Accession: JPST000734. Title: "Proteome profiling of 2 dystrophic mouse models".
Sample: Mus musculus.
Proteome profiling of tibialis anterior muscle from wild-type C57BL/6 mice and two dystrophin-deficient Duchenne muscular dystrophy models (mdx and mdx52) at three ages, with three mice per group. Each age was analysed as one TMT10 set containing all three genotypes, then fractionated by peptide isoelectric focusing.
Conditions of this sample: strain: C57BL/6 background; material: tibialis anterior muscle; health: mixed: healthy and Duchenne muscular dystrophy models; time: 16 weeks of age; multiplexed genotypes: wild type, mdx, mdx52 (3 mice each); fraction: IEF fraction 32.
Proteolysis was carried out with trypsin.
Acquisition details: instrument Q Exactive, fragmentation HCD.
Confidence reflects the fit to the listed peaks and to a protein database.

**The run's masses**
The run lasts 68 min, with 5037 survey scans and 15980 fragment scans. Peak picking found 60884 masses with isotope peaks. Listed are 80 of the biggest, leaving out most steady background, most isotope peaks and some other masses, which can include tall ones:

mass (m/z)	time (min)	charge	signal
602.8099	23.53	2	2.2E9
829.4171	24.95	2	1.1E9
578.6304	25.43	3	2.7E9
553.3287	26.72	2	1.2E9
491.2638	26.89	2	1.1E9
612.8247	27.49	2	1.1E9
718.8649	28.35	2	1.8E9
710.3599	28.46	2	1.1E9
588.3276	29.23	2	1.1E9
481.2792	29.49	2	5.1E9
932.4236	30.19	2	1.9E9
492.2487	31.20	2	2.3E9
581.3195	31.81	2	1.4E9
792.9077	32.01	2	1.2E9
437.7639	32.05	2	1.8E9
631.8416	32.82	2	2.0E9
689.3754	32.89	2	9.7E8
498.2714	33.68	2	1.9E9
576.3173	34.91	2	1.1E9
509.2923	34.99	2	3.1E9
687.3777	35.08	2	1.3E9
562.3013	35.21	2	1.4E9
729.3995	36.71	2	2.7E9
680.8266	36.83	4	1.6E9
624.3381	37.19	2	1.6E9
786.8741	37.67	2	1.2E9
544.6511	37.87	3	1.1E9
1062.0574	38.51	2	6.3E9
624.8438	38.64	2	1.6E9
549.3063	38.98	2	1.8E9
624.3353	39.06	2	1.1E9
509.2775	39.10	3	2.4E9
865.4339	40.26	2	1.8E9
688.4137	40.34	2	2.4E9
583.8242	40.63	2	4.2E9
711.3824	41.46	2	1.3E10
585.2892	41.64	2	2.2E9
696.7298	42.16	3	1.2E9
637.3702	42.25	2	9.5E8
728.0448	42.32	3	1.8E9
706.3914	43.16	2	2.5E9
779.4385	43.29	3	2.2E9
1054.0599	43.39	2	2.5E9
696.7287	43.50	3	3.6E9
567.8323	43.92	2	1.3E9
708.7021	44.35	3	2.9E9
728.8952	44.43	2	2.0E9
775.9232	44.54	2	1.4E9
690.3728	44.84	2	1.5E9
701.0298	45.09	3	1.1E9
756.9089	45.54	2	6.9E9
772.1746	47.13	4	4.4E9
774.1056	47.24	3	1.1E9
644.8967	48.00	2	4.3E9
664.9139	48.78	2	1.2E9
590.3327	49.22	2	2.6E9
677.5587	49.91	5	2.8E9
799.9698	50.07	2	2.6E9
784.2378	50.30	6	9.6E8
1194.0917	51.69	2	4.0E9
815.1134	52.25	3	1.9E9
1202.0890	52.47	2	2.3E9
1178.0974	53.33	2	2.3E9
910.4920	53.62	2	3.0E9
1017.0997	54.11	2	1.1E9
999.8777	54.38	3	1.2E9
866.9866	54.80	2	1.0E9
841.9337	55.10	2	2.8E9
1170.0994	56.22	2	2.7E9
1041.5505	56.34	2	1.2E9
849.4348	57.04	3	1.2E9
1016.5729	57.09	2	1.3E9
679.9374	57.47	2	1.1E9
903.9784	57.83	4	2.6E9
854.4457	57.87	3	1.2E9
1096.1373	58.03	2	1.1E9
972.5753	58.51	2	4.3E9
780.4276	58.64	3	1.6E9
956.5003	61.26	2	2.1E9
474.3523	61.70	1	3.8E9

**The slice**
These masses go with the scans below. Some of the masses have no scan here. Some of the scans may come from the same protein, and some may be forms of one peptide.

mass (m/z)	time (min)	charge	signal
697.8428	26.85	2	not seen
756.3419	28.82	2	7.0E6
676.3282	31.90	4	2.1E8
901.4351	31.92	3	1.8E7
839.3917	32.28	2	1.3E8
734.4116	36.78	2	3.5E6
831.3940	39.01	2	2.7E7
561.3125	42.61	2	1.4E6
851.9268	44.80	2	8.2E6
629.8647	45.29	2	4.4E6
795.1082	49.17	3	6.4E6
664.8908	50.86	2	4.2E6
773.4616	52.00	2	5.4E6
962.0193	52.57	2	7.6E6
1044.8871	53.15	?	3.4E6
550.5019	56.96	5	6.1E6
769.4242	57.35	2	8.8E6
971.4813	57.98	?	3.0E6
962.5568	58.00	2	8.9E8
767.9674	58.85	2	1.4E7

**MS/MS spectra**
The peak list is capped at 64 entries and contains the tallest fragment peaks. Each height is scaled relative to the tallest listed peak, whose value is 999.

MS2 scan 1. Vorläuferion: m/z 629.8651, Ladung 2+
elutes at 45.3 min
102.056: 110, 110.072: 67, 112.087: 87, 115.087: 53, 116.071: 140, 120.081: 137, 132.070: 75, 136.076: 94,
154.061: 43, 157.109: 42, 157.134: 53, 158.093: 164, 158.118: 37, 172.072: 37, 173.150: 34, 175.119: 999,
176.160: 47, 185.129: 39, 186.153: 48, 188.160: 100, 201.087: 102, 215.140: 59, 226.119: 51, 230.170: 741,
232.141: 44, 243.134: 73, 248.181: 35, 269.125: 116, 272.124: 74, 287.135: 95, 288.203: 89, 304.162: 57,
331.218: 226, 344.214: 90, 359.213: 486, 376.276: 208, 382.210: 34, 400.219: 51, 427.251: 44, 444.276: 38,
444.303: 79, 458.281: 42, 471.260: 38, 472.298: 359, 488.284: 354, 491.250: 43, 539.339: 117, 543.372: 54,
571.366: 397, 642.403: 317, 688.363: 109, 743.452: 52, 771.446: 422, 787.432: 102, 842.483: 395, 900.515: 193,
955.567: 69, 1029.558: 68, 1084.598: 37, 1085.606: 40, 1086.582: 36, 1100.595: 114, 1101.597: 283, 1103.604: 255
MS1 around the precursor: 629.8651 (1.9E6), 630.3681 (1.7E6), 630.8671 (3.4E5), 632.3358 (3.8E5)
Fragment ions:
175.119	y1 +R
304.162	y2 +E
488.284	y4 +AL
688.363	y6 +AE
787.432	y7 +V
900.515	y8 +L
359.213	b1 +(tmt)-E
472.298	b2 +L
571.366	b3 +V
642.403	b4 +A
771.446	b5 +E
842.483	b6 +A
955.567	b7 +L
157.109	y1-H2O
158.093	y1-NH3
287.135	y2-NH3
400.219	y3-NH3
471.260	y4-NH3
331.218	a1
444.303	a2
543.372	a3
743.452	a5
157.134	internal-AL-CO
185.129	internal-AL
201.087	internal-AE
215.140	internal-LE-CO
243.134	internal-LE
272.124	internal-AEA
102.056	imm(E)
112.087	imm(R-NH3)
230.170	cleaved tag
Proposed peptide: (tmt)-ELVAEALER
Probability correct: 99%
Protein: Ras-interacting protein 1 (Rasip1, Q3U0S6)

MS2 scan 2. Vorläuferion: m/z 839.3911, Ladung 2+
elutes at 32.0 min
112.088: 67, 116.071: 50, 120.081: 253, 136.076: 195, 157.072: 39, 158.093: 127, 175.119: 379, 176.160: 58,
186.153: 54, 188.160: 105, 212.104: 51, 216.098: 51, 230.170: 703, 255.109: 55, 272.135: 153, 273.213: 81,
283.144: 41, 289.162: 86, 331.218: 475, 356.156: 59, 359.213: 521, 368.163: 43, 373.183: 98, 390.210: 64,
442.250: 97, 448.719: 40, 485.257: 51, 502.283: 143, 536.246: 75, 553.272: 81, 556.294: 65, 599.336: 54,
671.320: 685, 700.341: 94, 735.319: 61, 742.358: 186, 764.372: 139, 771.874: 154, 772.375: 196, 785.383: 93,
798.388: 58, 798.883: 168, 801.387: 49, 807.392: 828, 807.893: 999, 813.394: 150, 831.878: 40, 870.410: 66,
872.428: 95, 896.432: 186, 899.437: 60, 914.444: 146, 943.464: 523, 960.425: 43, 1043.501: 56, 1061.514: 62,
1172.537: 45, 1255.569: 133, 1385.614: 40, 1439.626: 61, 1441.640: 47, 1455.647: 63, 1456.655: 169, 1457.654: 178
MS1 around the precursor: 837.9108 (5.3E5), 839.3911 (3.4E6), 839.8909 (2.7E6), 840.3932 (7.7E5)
Fragment ions:
175.119	y1 +R
289.162	y2 +N
390.210	y3 +T
553.272	y4 +Y
700.341	y5 +F
801.387	y6 +T
872.428	y7 +A
943.464	y8 +A
1172.537	y10 +ND
359.213	b1 +(tmt)-E
735.319	b4 +M(ox)ND
158.093	y1-NH3
272.135	y2-NH3
373.183	y3-NH3
536.246	y4-NH3
1255.569	y11-CH4SO
442.250	b2-CH4SO
556.294	b3-CH4SO
671.320	b4-CH4SO
742.358	b5-CH4SO
813.394	b6-CH4SO
914.444	b7-CH4SO
960.425	b7-H2O
1061.514	b8-CH4SO
331.218	a1
807.392	prec-CH4SO++
112.088	imm(R-NH3)
120.081	imm(F)
136.076	imm(Y)
230.170	cleaved tag
807.893	prec-CH4SO++ isotope
Proposed peptide: (tmt)-EM(ox)NDAATFYTNR
Probability correct: 99%
Protein: Adenylyl cyclase-associated protein 2 (Cap2, Q9CYT6)

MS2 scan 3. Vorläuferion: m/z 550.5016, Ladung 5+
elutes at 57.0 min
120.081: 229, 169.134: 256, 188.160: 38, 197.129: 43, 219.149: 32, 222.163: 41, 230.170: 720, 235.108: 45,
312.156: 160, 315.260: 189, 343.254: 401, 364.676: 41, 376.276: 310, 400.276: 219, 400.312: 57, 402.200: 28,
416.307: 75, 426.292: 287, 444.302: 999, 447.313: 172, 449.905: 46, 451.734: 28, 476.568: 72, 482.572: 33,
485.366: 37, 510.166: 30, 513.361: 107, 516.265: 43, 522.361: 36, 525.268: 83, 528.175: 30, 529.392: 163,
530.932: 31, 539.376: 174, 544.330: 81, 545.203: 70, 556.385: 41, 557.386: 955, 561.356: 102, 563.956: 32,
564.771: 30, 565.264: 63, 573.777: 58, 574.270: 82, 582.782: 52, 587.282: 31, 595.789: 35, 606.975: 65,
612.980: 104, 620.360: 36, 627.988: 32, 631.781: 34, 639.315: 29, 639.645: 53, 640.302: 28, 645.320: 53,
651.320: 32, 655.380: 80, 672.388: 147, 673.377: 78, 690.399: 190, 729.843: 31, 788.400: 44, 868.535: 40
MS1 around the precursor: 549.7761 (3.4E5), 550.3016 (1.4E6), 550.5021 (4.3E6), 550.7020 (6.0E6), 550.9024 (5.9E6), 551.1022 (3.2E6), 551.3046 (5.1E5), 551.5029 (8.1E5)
Fragment ions:
376.276	y1 +K(tmt)
447.313	y2 +A
561.356	y3 +N
690.399	y4 +E
655.380	y7++ +K(tmt)FD
343.254	b1 +(tmt)-I
444.302	b2 +T
557.386	b3 +L
868.535	b6 +PVD
544.330	y3-NH3
672.388	y4-H2O
673.377	y4-NH3
788.400	y5-NH3
426.292	b2-H2O
539.376	b3-H2O
315.260	a1
416.307	a2
529.392	a3
169.134	internal-PV-CO
197.129	internal-PV
312.156	internal-PVD
620.360	internal-K(tmt)FD
120.081	imm(F)
230.170	cleaved tag
Proposed peptide: (tmt)-ITLPVDFVTADK(tmt)FDENAK(tmt) with a calcium ion in place of two protons (+37.947 Da) (unlocalised)
Probability correct: 90%
Protein: Phosphoglycerate kinase 1 (Pgk1, P09411)

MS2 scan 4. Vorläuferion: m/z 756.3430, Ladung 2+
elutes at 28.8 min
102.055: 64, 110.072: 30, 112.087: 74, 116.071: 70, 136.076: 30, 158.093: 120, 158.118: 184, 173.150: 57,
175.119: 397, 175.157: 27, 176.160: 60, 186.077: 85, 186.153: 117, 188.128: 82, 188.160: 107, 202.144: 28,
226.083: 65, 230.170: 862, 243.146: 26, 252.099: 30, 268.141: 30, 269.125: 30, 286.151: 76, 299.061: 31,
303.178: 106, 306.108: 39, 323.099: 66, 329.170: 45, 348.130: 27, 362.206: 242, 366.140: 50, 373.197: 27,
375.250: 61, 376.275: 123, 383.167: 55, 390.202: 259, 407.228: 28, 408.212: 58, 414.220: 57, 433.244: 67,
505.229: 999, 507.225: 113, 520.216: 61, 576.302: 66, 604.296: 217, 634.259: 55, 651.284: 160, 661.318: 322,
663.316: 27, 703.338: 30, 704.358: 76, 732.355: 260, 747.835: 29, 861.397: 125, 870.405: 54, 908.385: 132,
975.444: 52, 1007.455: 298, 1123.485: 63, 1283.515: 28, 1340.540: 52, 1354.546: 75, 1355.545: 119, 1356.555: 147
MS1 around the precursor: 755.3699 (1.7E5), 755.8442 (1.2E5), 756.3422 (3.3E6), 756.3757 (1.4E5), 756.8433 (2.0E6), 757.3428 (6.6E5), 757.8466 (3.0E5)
Fragment ions: -
Proposed peptide: unknown

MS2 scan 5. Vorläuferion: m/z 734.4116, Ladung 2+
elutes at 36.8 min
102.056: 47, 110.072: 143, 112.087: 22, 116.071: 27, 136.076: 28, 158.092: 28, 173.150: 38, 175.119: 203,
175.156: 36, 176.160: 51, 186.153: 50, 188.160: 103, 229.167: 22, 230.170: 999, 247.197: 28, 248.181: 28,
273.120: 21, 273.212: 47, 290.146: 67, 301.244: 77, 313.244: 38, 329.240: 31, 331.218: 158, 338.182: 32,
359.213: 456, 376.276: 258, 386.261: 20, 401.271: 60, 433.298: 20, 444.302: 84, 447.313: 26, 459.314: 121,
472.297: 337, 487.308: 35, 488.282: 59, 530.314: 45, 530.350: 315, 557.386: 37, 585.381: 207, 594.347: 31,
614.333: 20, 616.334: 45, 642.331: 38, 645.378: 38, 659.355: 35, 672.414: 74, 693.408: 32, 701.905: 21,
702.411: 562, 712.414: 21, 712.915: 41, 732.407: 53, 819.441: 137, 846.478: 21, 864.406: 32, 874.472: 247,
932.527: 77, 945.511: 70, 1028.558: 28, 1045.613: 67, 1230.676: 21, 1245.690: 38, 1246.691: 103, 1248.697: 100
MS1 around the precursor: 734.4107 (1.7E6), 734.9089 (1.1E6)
Fragment ions:
376.276	y1 +K(tmt)
594.347	y3 +AM(ox)
359.213	b1 +(tmt)-E
472.297	b2 +L
585.381	b3 +L
672.414	b4 +S
874.472	b6 +SD
945.511	b7 +A
459.314	y2-CH4SO
530.350	y3-CH4SO
645.378	y4-CH4SO
732.407	y5-CH4SO
819.441	y6-CH4SO
932.527	y7-CH4SO
1045.613	y8-CH4SO
331.218	a1
444.302	a2
557.386	a3
846.478	a6
702.411	prec-CH4SO++
102.056	imm(E)
230.170	cleaved tag
Proposed peptide: (tmt)-ELLSSDAM(ox)K(tmt)
Probability correct: 99%
Protein: Inositol polyphosphate-5-phosphatase A (Inpp5a, Q7TNC9)

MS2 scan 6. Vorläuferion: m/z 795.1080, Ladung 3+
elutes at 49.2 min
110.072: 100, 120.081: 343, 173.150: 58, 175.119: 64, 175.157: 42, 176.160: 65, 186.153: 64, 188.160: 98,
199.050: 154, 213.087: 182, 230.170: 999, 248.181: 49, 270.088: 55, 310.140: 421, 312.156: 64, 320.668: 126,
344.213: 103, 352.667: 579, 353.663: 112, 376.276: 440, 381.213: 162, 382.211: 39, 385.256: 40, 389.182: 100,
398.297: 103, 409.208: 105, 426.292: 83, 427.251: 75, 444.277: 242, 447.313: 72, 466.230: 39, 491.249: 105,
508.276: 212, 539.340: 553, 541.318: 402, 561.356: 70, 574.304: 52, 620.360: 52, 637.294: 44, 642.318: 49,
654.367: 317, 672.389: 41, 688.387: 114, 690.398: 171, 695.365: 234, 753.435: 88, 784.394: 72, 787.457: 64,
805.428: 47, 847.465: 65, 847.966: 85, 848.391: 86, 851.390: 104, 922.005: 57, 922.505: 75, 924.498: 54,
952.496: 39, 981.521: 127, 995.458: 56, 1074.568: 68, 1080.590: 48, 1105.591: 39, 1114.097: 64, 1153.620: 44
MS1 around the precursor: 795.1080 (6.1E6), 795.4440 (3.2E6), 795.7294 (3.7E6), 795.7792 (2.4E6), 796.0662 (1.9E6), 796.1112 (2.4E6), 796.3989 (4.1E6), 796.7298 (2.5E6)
Against scan 3, this peptide measures about 365.17 Da lighter. Shared peaks include that scan's y1, y2, y3 and y4.
Fragment ions:
376.276	y1 +K(tmt)
447.313	y2 +A
561.356	y3 +N
690.398	y4 +E
805.428	y5 +D
952.496	y6 +F
922.005	y12++
426.292	b2 +(tmt)-PV
541.318	b3 +D
688.387	b4 +F
787.457	b5 +V
1074.568	b8 +TAD
847.465	b11++ +K(tmt)FD
672.389	y4-H2O
398.297	a2
620.360	internal-DK(tmt)F
120.081	imm(F)
230.170	cleaved tag
847.966	b11++ isotope
922.505	y12++ isotope
Proposed peptide: (tmt)-PVDFVTADK(tmt)FDENAK(tmt)
Probability correct: 99%
Protein: Phosphoglycerate kinase 1 (Pgk1, P09411)

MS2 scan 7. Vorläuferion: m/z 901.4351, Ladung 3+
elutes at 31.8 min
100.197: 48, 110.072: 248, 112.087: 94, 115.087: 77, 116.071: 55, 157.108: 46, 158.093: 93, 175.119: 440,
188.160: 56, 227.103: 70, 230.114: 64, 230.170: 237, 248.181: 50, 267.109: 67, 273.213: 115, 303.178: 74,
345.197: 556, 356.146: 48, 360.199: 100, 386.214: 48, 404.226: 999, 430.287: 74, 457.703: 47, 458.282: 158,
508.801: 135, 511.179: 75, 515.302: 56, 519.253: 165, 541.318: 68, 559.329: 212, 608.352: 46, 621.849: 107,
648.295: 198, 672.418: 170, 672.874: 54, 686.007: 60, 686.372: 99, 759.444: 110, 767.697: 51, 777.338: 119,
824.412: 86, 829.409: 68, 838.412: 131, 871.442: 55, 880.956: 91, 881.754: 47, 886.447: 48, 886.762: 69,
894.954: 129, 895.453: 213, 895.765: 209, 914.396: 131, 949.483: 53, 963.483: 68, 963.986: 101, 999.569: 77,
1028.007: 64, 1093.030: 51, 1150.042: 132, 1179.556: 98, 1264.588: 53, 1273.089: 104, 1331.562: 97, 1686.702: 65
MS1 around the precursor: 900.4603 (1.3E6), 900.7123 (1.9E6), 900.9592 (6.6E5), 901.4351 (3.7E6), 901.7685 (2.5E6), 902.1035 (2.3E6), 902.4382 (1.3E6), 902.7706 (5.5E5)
Fragment ions:
175.119	y1 +R
303.178	y2 +Q
404.226	y3 +T
519.253	y4 +D
648.295	y5 +E
777.338	y6 +E
914.396	y7 +H
457.703	y7++
1331.562	y11
1686.702	y14 +PEE
1179.556	y20++
345.197	b1 +(tmt)-D
458.282	b2 +L
559.329	b3 +T
672.418	b4 +L
759.444	b5 +S
508.801	b7++ +TR
621.849	b9++ +PE
686.372	b10++ +E
838.412	b13++ +GC(cam)S
894.954	b14++ +L
963.483	b15++ +H
1028.007	b16++ +E
1150.042	b18++ +ED
1264.588	b20++ +TQ
157.108	y1-H2O
158.093	y1-NH3
386.214	y3-H2O
541.318	b3-H2O
999.569	b7-NH3
829.409	b13-H2O++
886.447	b14-NH3++
430.287	a2
895.765	prec-NH3+++
227.103	internal-PE
230.114	internal-TQ
267.109	internal-HE
356.146	internal-PEE
511.179	internal-HEED
110.072	imm(H)
112.087	imm(R-NH3)
230.170	cleaved tag
895.453	b14++ isotope
963.986	b15++ isotope
Proposed peptide: (tmt)-DLTLSTRPEEGC(cam)SLHEEDTQR
Probability correct: 99%
Protein: Telethonin (Tcap, O70548)

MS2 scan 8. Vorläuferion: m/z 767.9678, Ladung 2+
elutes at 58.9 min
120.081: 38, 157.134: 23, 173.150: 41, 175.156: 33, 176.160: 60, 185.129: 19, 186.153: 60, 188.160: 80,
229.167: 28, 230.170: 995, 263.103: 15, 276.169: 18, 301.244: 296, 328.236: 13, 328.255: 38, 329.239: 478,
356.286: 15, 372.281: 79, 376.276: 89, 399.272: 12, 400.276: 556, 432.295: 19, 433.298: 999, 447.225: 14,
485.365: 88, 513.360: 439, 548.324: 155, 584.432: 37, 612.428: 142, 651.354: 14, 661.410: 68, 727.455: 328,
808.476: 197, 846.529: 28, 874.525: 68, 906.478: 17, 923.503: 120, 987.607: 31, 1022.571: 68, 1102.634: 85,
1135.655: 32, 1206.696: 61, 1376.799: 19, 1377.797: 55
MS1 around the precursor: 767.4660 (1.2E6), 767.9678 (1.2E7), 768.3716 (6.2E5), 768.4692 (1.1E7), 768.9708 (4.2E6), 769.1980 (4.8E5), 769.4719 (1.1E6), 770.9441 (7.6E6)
Fragment ions:
376.276	y1 +K(tmt)
433.298	y2 +G
548.324	y3 +D
661.410	y4 +L
808.476	y5 +F
923.503	y6 +D
1022.571	y7 +V
1135.655	y8 +L
1206.696	y9 +A
329.239	b1 +(tmt)-V
400.276	b2 +A
513.360	b3 +L
612.428	b4 +V
727.455	b5 +D
874.525	b6 +F
987.607	b7 +L
1102.634	b8 +D
906.478	y6-NH3
301.244	a1
372.281	a2
485.365	a3
584.432	a4
846.529	a6
157.134	internal-AL-CO
185.129	internal-AL
263.103	internal-DF
120.081	imm(F)
230.170	cleaved tag
Proposed peptide: (tmt)-VALVDFLDGK(tmt)
Probability correct: 99%
Protein: Superkiller complex protein 3 (Skic3, F8VPK0)

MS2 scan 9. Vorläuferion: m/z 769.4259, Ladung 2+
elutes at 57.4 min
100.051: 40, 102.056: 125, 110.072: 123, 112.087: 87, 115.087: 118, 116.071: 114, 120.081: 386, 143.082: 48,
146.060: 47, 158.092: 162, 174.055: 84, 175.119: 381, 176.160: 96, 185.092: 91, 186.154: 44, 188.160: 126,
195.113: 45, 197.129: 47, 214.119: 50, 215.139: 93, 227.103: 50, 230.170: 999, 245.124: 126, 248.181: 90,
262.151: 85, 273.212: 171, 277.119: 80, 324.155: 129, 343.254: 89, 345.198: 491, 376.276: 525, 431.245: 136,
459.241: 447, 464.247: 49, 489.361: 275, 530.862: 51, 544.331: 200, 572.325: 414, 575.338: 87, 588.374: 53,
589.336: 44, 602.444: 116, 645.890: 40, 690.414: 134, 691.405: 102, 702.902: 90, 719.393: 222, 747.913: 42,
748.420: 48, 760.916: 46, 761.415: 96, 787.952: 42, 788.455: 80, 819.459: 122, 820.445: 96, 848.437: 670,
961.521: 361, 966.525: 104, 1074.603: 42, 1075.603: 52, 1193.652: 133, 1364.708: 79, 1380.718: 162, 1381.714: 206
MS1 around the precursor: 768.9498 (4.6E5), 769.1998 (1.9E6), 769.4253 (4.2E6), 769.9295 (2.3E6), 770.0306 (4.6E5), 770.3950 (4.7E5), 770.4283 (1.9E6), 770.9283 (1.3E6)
Fragment ions:
175.119	y1 +R
262.151	y2 +S
464.247	y4 +TT
690.414	y6 +II
819.459	y7 +E
966.525	y8 +F
1193.652	y10 +NL
345.198	b1 +(tmt)-D
459.241	b2 +N
572.325	b3 +L
719.393	b4 +F
848.437	b5 +E
961.521	b6 +I
1074.603	b7 +I
158.092	y1-NH3
245.124	y2-NH3
431.245	a2
544.331	a3
820.445	a5
760.916	prec-NH3++
197.129	internal-IT-H2O
215.139	internal-IT
277.119	internal-FE
102.056	imm(E)
112.087	imm(R-NH3)
120.081	imm(F)
230.170	cleaved tag
1075.603	b7 isotope
Proposed peptide: (tmt)-DNLFEIITTSR
Probability correct: 99%
Protein: Pleckstrin homology domain-containing family A member 2 (Plekha2, Q9ERS5)

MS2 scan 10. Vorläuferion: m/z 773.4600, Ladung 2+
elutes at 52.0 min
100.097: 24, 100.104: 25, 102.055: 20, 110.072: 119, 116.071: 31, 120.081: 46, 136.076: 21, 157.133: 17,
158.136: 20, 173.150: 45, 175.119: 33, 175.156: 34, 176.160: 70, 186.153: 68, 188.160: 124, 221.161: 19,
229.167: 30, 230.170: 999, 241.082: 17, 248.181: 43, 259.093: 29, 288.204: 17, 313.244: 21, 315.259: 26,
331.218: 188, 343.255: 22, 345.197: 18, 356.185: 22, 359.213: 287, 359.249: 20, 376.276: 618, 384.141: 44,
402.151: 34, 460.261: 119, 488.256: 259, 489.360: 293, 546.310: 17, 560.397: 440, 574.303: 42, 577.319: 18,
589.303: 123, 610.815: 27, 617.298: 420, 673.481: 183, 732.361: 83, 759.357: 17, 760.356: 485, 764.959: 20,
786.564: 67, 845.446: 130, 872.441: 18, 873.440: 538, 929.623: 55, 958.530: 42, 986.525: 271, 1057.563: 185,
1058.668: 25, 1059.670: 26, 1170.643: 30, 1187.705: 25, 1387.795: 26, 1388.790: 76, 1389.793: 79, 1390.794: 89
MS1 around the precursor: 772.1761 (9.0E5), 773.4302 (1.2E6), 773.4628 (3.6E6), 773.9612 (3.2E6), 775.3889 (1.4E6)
Fragment ions:
376.276	y1 +K(tmt)
489.360	y2 +L
560.397	y3 +A
673.481	y4 +I
786.564	y5 +L
929.623	y6 +E(me)
1058.668	y7 +E
1187.705	y8 +E
359.213	b1 +(tmt)-E
488.256	b2 +E
617.298	b3 +E
760.356	b4 +E(me)
873.440	b5 +L
986.525	b6 +I
1057.563	b7 +A
1170.643	b8 +L
359.249	y1-NH3
331.218	a1
460.261	a2
589.303	a3
732.361	a4
845.446	a5
958.530	a6
241.082	internal-EE-H2O
259.093	internal-EE
384.141	internal-EEE(me)-H2O
402.151	internal-EEE(me)
102.055	imm(E)
230.170	cleaved tag
1059.670	y7 isotope
Proposed peptide: (tmt)-EEEE(me)LIALK(tmt)
Probability correct: 90%
Protein: Troponin T, fast skeletal muscle (Tnnt3, Q9QZ47) (or a close relative)

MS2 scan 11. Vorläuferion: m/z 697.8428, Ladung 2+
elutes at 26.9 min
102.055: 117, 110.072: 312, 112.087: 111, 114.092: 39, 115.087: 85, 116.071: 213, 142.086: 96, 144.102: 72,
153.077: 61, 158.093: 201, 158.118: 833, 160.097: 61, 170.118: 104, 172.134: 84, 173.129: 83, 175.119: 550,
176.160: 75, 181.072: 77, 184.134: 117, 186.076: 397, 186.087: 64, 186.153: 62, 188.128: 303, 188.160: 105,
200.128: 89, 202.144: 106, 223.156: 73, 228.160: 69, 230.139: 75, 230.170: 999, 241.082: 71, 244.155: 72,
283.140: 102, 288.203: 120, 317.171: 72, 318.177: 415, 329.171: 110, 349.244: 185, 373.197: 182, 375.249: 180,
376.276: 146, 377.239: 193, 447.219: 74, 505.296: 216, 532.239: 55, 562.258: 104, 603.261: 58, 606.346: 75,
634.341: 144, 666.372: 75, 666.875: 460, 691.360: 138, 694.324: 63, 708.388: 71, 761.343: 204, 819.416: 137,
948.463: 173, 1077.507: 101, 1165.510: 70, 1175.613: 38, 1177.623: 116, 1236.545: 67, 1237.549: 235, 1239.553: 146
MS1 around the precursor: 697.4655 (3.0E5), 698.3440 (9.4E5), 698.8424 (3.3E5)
Fragment ions:
175.119	y1 +R
318.177	y2 +E(me)
447.219	y3 +E
761.343	y6 +GQE
377.239	b1 +(tmt)-F
505.296	b2 +Q
634.341	b3 +E
691.360	b4 +G
819.416	b5 +Q
948.463	b6 +E
1077.507	b7 +E
158.093	y1-NH3
349.244	a1
606.346	a3
102.055	imm(E)
112.087	imm(R-NH3)
230.170	cleaved tag
Proposed peptide: (tmt)-FQEGQEEE(me)R
Probability correct: 90%
Protein: WHEP-TRS domain-containing protein (F13a1, Q9DBT1)

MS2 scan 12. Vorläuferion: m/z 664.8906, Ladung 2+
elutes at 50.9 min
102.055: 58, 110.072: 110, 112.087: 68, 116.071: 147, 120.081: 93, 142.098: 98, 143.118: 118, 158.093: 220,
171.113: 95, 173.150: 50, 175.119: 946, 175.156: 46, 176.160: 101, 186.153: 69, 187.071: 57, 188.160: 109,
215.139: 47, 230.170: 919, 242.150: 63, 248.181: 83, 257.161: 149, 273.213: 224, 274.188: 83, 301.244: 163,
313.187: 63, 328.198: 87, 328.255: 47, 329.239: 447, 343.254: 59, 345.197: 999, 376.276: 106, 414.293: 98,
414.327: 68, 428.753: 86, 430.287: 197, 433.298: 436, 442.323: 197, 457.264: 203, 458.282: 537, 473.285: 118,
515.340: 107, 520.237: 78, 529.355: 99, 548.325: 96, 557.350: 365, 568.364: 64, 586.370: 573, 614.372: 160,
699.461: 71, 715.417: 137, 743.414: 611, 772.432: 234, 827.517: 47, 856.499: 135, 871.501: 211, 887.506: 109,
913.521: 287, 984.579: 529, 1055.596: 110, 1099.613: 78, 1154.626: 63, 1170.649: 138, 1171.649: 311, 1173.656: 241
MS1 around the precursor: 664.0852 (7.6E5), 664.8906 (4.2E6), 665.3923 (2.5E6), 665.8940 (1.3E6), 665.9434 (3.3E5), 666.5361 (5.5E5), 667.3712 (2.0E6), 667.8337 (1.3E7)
Fragment ions:
175.119	y1 +R
274.188	y2 +V
473.285	y5 +GAA
586.370	y6 +L
715.417	y7 +E
772.432	y8 +G
871.501	y9 +V
984.579	y10 +L
345.197	b1 +(tmt)-D
458.282	b2 +L
557.350	b3 +V
614.372	b4 +G
743.414	b5 +E
856.499	b6 +L
913.521	b7 +G
1055.596	b9 +AA
158.093	y1-NH3
257.161	y2-NH3
328.198	y3-NH3
430.287	a2
529.355	a3
143.118	internal-LG-CO
171.113	internal-LG
187.071	internal-GE
242.150	internal-LGA
313.187	internal-LGAA
102.055	imm(E)
112.087	imm(R-NH3)
230.170	cleaved tag
Proposed peptide: (tmt)-DLVGELGAAVR
Probability correct: 99%
Protein: Tissue alpha-L-fucosidase (Fuca1, Q99LJ1)

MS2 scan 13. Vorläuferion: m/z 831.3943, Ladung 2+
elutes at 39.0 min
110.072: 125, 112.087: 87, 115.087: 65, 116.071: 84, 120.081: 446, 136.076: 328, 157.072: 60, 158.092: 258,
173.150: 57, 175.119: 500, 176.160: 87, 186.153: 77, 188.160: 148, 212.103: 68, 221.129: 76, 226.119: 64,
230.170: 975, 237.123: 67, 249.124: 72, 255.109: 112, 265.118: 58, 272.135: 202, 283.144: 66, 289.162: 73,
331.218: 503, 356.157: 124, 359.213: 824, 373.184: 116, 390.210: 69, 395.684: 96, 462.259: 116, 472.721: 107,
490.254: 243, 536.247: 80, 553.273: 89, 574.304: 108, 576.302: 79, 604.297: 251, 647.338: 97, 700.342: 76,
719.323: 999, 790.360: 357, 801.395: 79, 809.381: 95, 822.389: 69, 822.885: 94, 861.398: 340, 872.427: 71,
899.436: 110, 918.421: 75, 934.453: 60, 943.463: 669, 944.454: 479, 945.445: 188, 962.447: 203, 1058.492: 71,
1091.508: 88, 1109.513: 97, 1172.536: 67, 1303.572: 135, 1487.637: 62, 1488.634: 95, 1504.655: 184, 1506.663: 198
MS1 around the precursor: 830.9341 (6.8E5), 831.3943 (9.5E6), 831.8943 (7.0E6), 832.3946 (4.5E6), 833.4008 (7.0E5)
Against scan 2, the neutral mass is about 15.99 Da lighter. Recurring here: scan 2's y2, y3, y4, y5, y6, y7, y8 and y10. Moved by the same mass: that scan's b4 to 719.323.
Fragment ions:
175.119	y1 +R
289.162	y2 +N
390.210	y3 +T
553.273	y4 +Y
700.342	y5 +F
801.395	y6 +T
872.427	y7 +A
943.463	y8 +A
1058.492	y9 +D
1172.536	y10 +N
1303.572	y11 +M
359.213	b1 +(tmt)-E
490.254	b2 +M
604.297	b3 +N
719.323	b4 +D
790.360	b5 +A
861.398	b6 +A
962.447	b7 +T
1109.513	b8 +F
158.092	y1-NH3
272.135	y2-NH3
373.184	y3-NH3
536.247	y4-NH3
1091.508	b8-H2O
331.218	a1
462.259	a2
576.302	a3
934.453	a7
822.389	prec-H2O++
822.885	prec-NH3++
221.129	internal-TF-CO
237.123	internal-YT-CO
249.124	internal-TF
265.118	internal-YT
112.087	imm(R-NH3)
120.081	imm(F)
136.076	imm(Y)
230.170	cleaved tag
Proposed peptide: (tmt)-EMNDAATFYTNR
Probability correct: 99%
Protein: Adenylyl cyclase-associated protein 2 (Cap2, Q9CYT6)

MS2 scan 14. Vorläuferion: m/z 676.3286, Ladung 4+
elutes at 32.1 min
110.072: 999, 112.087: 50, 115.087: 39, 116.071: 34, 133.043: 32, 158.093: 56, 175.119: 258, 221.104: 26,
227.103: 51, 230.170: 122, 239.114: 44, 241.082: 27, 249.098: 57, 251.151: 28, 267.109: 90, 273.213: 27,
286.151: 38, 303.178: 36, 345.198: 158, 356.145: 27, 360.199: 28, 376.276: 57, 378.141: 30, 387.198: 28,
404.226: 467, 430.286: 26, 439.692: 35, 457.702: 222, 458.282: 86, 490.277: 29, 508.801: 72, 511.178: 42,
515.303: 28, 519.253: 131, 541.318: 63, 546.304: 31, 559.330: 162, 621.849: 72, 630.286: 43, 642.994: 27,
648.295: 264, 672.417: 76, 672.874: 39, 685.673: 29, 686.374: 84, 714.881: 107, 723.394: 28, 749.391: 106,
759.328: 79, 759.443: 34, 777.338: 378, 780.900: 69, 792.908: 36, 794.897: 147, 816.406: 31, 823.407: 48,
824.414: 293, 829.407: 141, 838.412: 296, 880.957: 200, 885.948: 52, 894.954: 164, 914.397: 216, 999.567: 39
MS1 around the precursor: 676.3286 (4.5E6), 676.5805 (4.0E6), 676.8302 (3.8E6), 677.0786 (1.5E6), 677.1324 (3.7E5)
The same neutral mass as scan 7, at another charge and at about the same time. Recurring here: that scan's y1, y2, y3, y4, y5, y6, y7 and y7++.
Fragment ions:
175.119	y1 +R
303.178	y2 +Q
404.226	y3 +T
519.253	y4 +D
648.295	y5 +E
777.338	y6 +E
914.397	y7 +H
457.702	y7++
345.198	b1 +(tmt)-D
458.282	b2 +L
559.330	b3 +T
672.417	b4 +L
759.443	b5 +S
508.801	b7++ +TR
621.849	b9++ +PE
686.374	b10++ +E
714.881	b11++ +G
794.897	b12++ +C(cam)
838.412	b13++ +S
894.954	b14++ +L
685.673	b16+++ +HE
158.093	y1-NH3
286.151	y2-NH3
387.198	y3-NH3
630.286	y5-H2O
759.328	y6-H2O
541.318	b3-H2O
999.567	b7-NH3
829.407	b13-H2O++
885.948	b14-H2O++
430.286	a2
227.103	internal-PE
239.114	internal-HE-CO
249.098	internal-HE-H2O
251.151	internal-LH
267.109	internal-HE
356.145	internal-PEE
511.178	internal-HEED
110.072	imm(H)
112.087	imm(R-NH3)
133.043	imm(C(cam))
230.170	cleaved tag
Proposed peptide: (tmt)-DLTLSTRPEEGC(cam)SLHEEDTQR
Probability correct: 99%
Protein: Telethonin (Tcap, O70548)

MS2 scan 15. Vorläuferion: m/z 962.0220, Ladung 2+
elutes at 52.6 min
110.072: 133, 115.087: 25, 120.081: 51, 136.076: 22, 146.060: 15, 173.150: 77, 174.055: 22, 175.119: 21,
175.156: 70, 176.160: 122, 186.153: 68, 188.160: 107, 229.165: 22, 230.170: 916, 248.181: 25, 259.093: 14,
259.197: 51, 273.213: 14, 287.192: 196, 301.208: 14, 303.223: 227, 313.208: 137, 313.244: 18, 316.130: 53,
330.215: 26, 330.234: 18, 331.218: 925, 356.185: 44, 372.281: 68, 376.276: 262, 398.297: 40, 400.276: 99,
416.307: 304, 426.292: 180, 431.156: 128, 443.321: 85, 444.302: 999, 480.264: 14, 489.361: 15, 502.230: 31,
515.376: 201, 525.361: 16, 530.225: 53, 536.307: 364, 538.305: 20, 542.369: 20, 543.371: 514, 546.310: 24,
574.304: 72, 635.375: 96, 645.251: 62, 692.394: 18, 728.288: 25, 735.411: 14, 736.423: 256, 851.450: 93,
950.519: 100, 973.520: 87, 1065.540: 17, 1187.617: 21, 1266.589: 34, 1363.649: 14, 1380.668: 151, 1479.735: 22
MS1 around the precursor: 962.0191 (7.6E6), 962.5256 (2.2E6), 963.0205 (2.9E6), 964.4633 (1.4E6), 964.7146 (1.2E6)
Fragment ions:
376.276	y1 +K(tmt)
536.307	y2 +C(cam)
635.375	y3 +V
736.423	y4 +T
851.450	y5 +D
950.519	y6 +V
1065.540	y7 +D
1380.668	y9 +PW(diox)
1479.735	y10 +V
331.218	b1 +(tmt)-T
444.302	b2 +I
543.371	b3 +V
973.520	b6 +PW(diox)D
1187.617	b8 +VD
1266.589	y8-NH3
1363.649	y9-NH3
426.292	b2-H2O
525.361	b3-H2O
303.223	a1
416.307	a2
515.376	a3
316.130	internal-PW(diox)
431.156	internal-PW(diox)D
530.225	internal-VPW(diox)D
645.251	internal-PW(diox)DVD
230.170	cleaved tag
Proposed peptide: (tmt)-TIVPW(diox)DVDTVC(cam)K(tmt)
Probability correct: 90%
Protein: 2-oxoisovalerate dehydrogenase subunit beta, mitochondrial (Bckdhb, Q6P3A8)

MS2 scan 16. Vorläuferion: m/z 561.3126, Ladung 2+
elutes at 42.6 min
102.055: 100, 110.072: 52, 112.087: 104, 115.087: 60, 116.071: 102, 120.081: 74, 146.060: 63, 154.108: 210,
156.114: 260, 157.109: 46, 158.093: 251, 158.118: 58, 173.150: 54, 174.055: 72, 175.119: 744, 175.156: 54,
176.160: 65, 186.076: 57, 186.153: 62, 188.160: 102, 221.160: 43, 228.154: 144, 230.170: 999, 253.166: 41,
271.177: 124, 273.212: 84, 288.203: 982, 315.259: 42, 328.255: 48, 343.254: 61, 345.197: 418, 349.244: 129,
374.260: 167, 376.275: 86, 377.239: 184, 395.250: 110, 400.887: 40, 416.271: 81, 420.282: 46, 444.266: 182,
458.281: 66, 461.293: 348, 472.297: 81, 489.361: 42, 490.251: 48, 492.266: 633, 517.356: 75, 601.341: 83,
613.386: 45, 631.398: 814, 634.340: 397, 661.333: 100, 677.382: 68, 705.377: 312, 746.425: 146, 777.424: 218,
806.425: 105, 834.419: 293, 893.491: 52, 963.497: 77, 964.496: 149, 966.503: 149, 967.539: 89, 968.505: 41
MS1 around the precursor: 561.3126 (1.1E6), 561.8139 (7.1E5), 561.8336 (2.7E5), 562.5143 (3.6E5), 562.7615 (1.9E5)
Fragment ions:
175.119	y1 +R
288.203	y2 +L
777.424	y6
345.197	b1 +(tmt)-D
444.266	b2 +V
634.340	b3 +W(kyn)
705.377	b4 +A
834.419	b5 +E
157.109	y1-H2O
158.093	y1-NH3
271.177	y2-NH3
661.333	y5-NH3
416.271	a2
677.382	a4
806.425	a5
102.055	imm(E)
112.087	imm(R-NH3)
230.170	cleaved tag
Proposed peptide: (tmt)-DVW(kyn)AELR
Probability correct: 90%
Protein: Carnitine O-palmitoyltransferase 2, mitochondrial (Cpt2, Q3UDA8)

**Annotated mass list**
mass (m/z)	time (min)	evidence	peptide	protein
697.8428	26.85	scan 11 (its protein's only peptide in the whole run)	(tmt)-FQEGQEEE(me)R	F13a1 (rests on one peptide)
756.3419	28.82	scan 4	unknown	-
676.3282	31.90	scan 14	(tmt)-DLTLSTRPEEGC(cam)SLHEEDTQR	Tcap
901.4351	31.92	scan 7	(tmt)-DLTLSTRPEEGC(cam)SLHEEDTQR	Tcap
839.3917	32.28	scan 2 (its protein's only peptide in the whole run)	(tmt)-EM(ox)NDAATFYTNR	Cap2 (rests on one peptide)
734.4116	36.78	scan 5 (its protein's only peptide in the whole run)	(tmt)-ELLSSDAM(ox)K(tmt)	Inpp5a (rests on one peptide)
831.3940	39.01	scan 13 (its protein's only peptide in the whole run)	(tmt)-EMNDAATFYTNR	Cap2 (rests on one peptide)
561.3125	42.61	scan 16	(tmt)-DVW(kyn)AELR	Cpt2
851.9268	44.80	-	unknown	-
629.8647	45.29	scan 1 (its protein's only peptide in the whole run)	(tmt)-ELVAEALER	Rasip1 (rests on one peptide)
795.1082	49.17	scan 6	(tmt)-PVDFVTADK(tmt)FDENAK(tmt)	Pgk1
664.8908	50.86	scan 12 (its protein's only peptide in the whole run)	(tmt)-DLVGELGAAVR	Fuca1 (rests on one peptide)
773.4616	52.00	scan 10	(tmt)-EEEE(me)LIALK(tmt)	Tnnt3 (or a close relative)
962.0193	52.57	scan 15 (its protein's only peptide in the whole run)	(tmt)-TIVPW(diox)DVDTVC(cam)K(tmt)	Bckdhb (rests on one peptide)
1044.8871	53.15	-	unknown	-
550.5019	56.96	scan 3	(tmt)-ITLPVDFVTADK(tmt)FDENAK(tmt), carrying a calcium ion in place of two protons (+37.947 Da) at an undetermined site	Pgk1
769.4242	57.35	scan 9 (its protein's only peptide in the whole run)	(tmt)-DNLFEIITTSR	Plekha2 (rests on one peptide)
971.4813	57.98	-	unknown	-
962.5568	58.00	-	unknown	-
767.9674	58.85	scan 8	(tmt)-VALVDFLDGK(tmt)	Skic3

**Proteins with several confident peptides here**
- Scans 3 and 6: 2 peptides of Phosphoglycerate kinase 1 (Pgk1, P09411). These scans cover residues 280-297 of its 417 residues.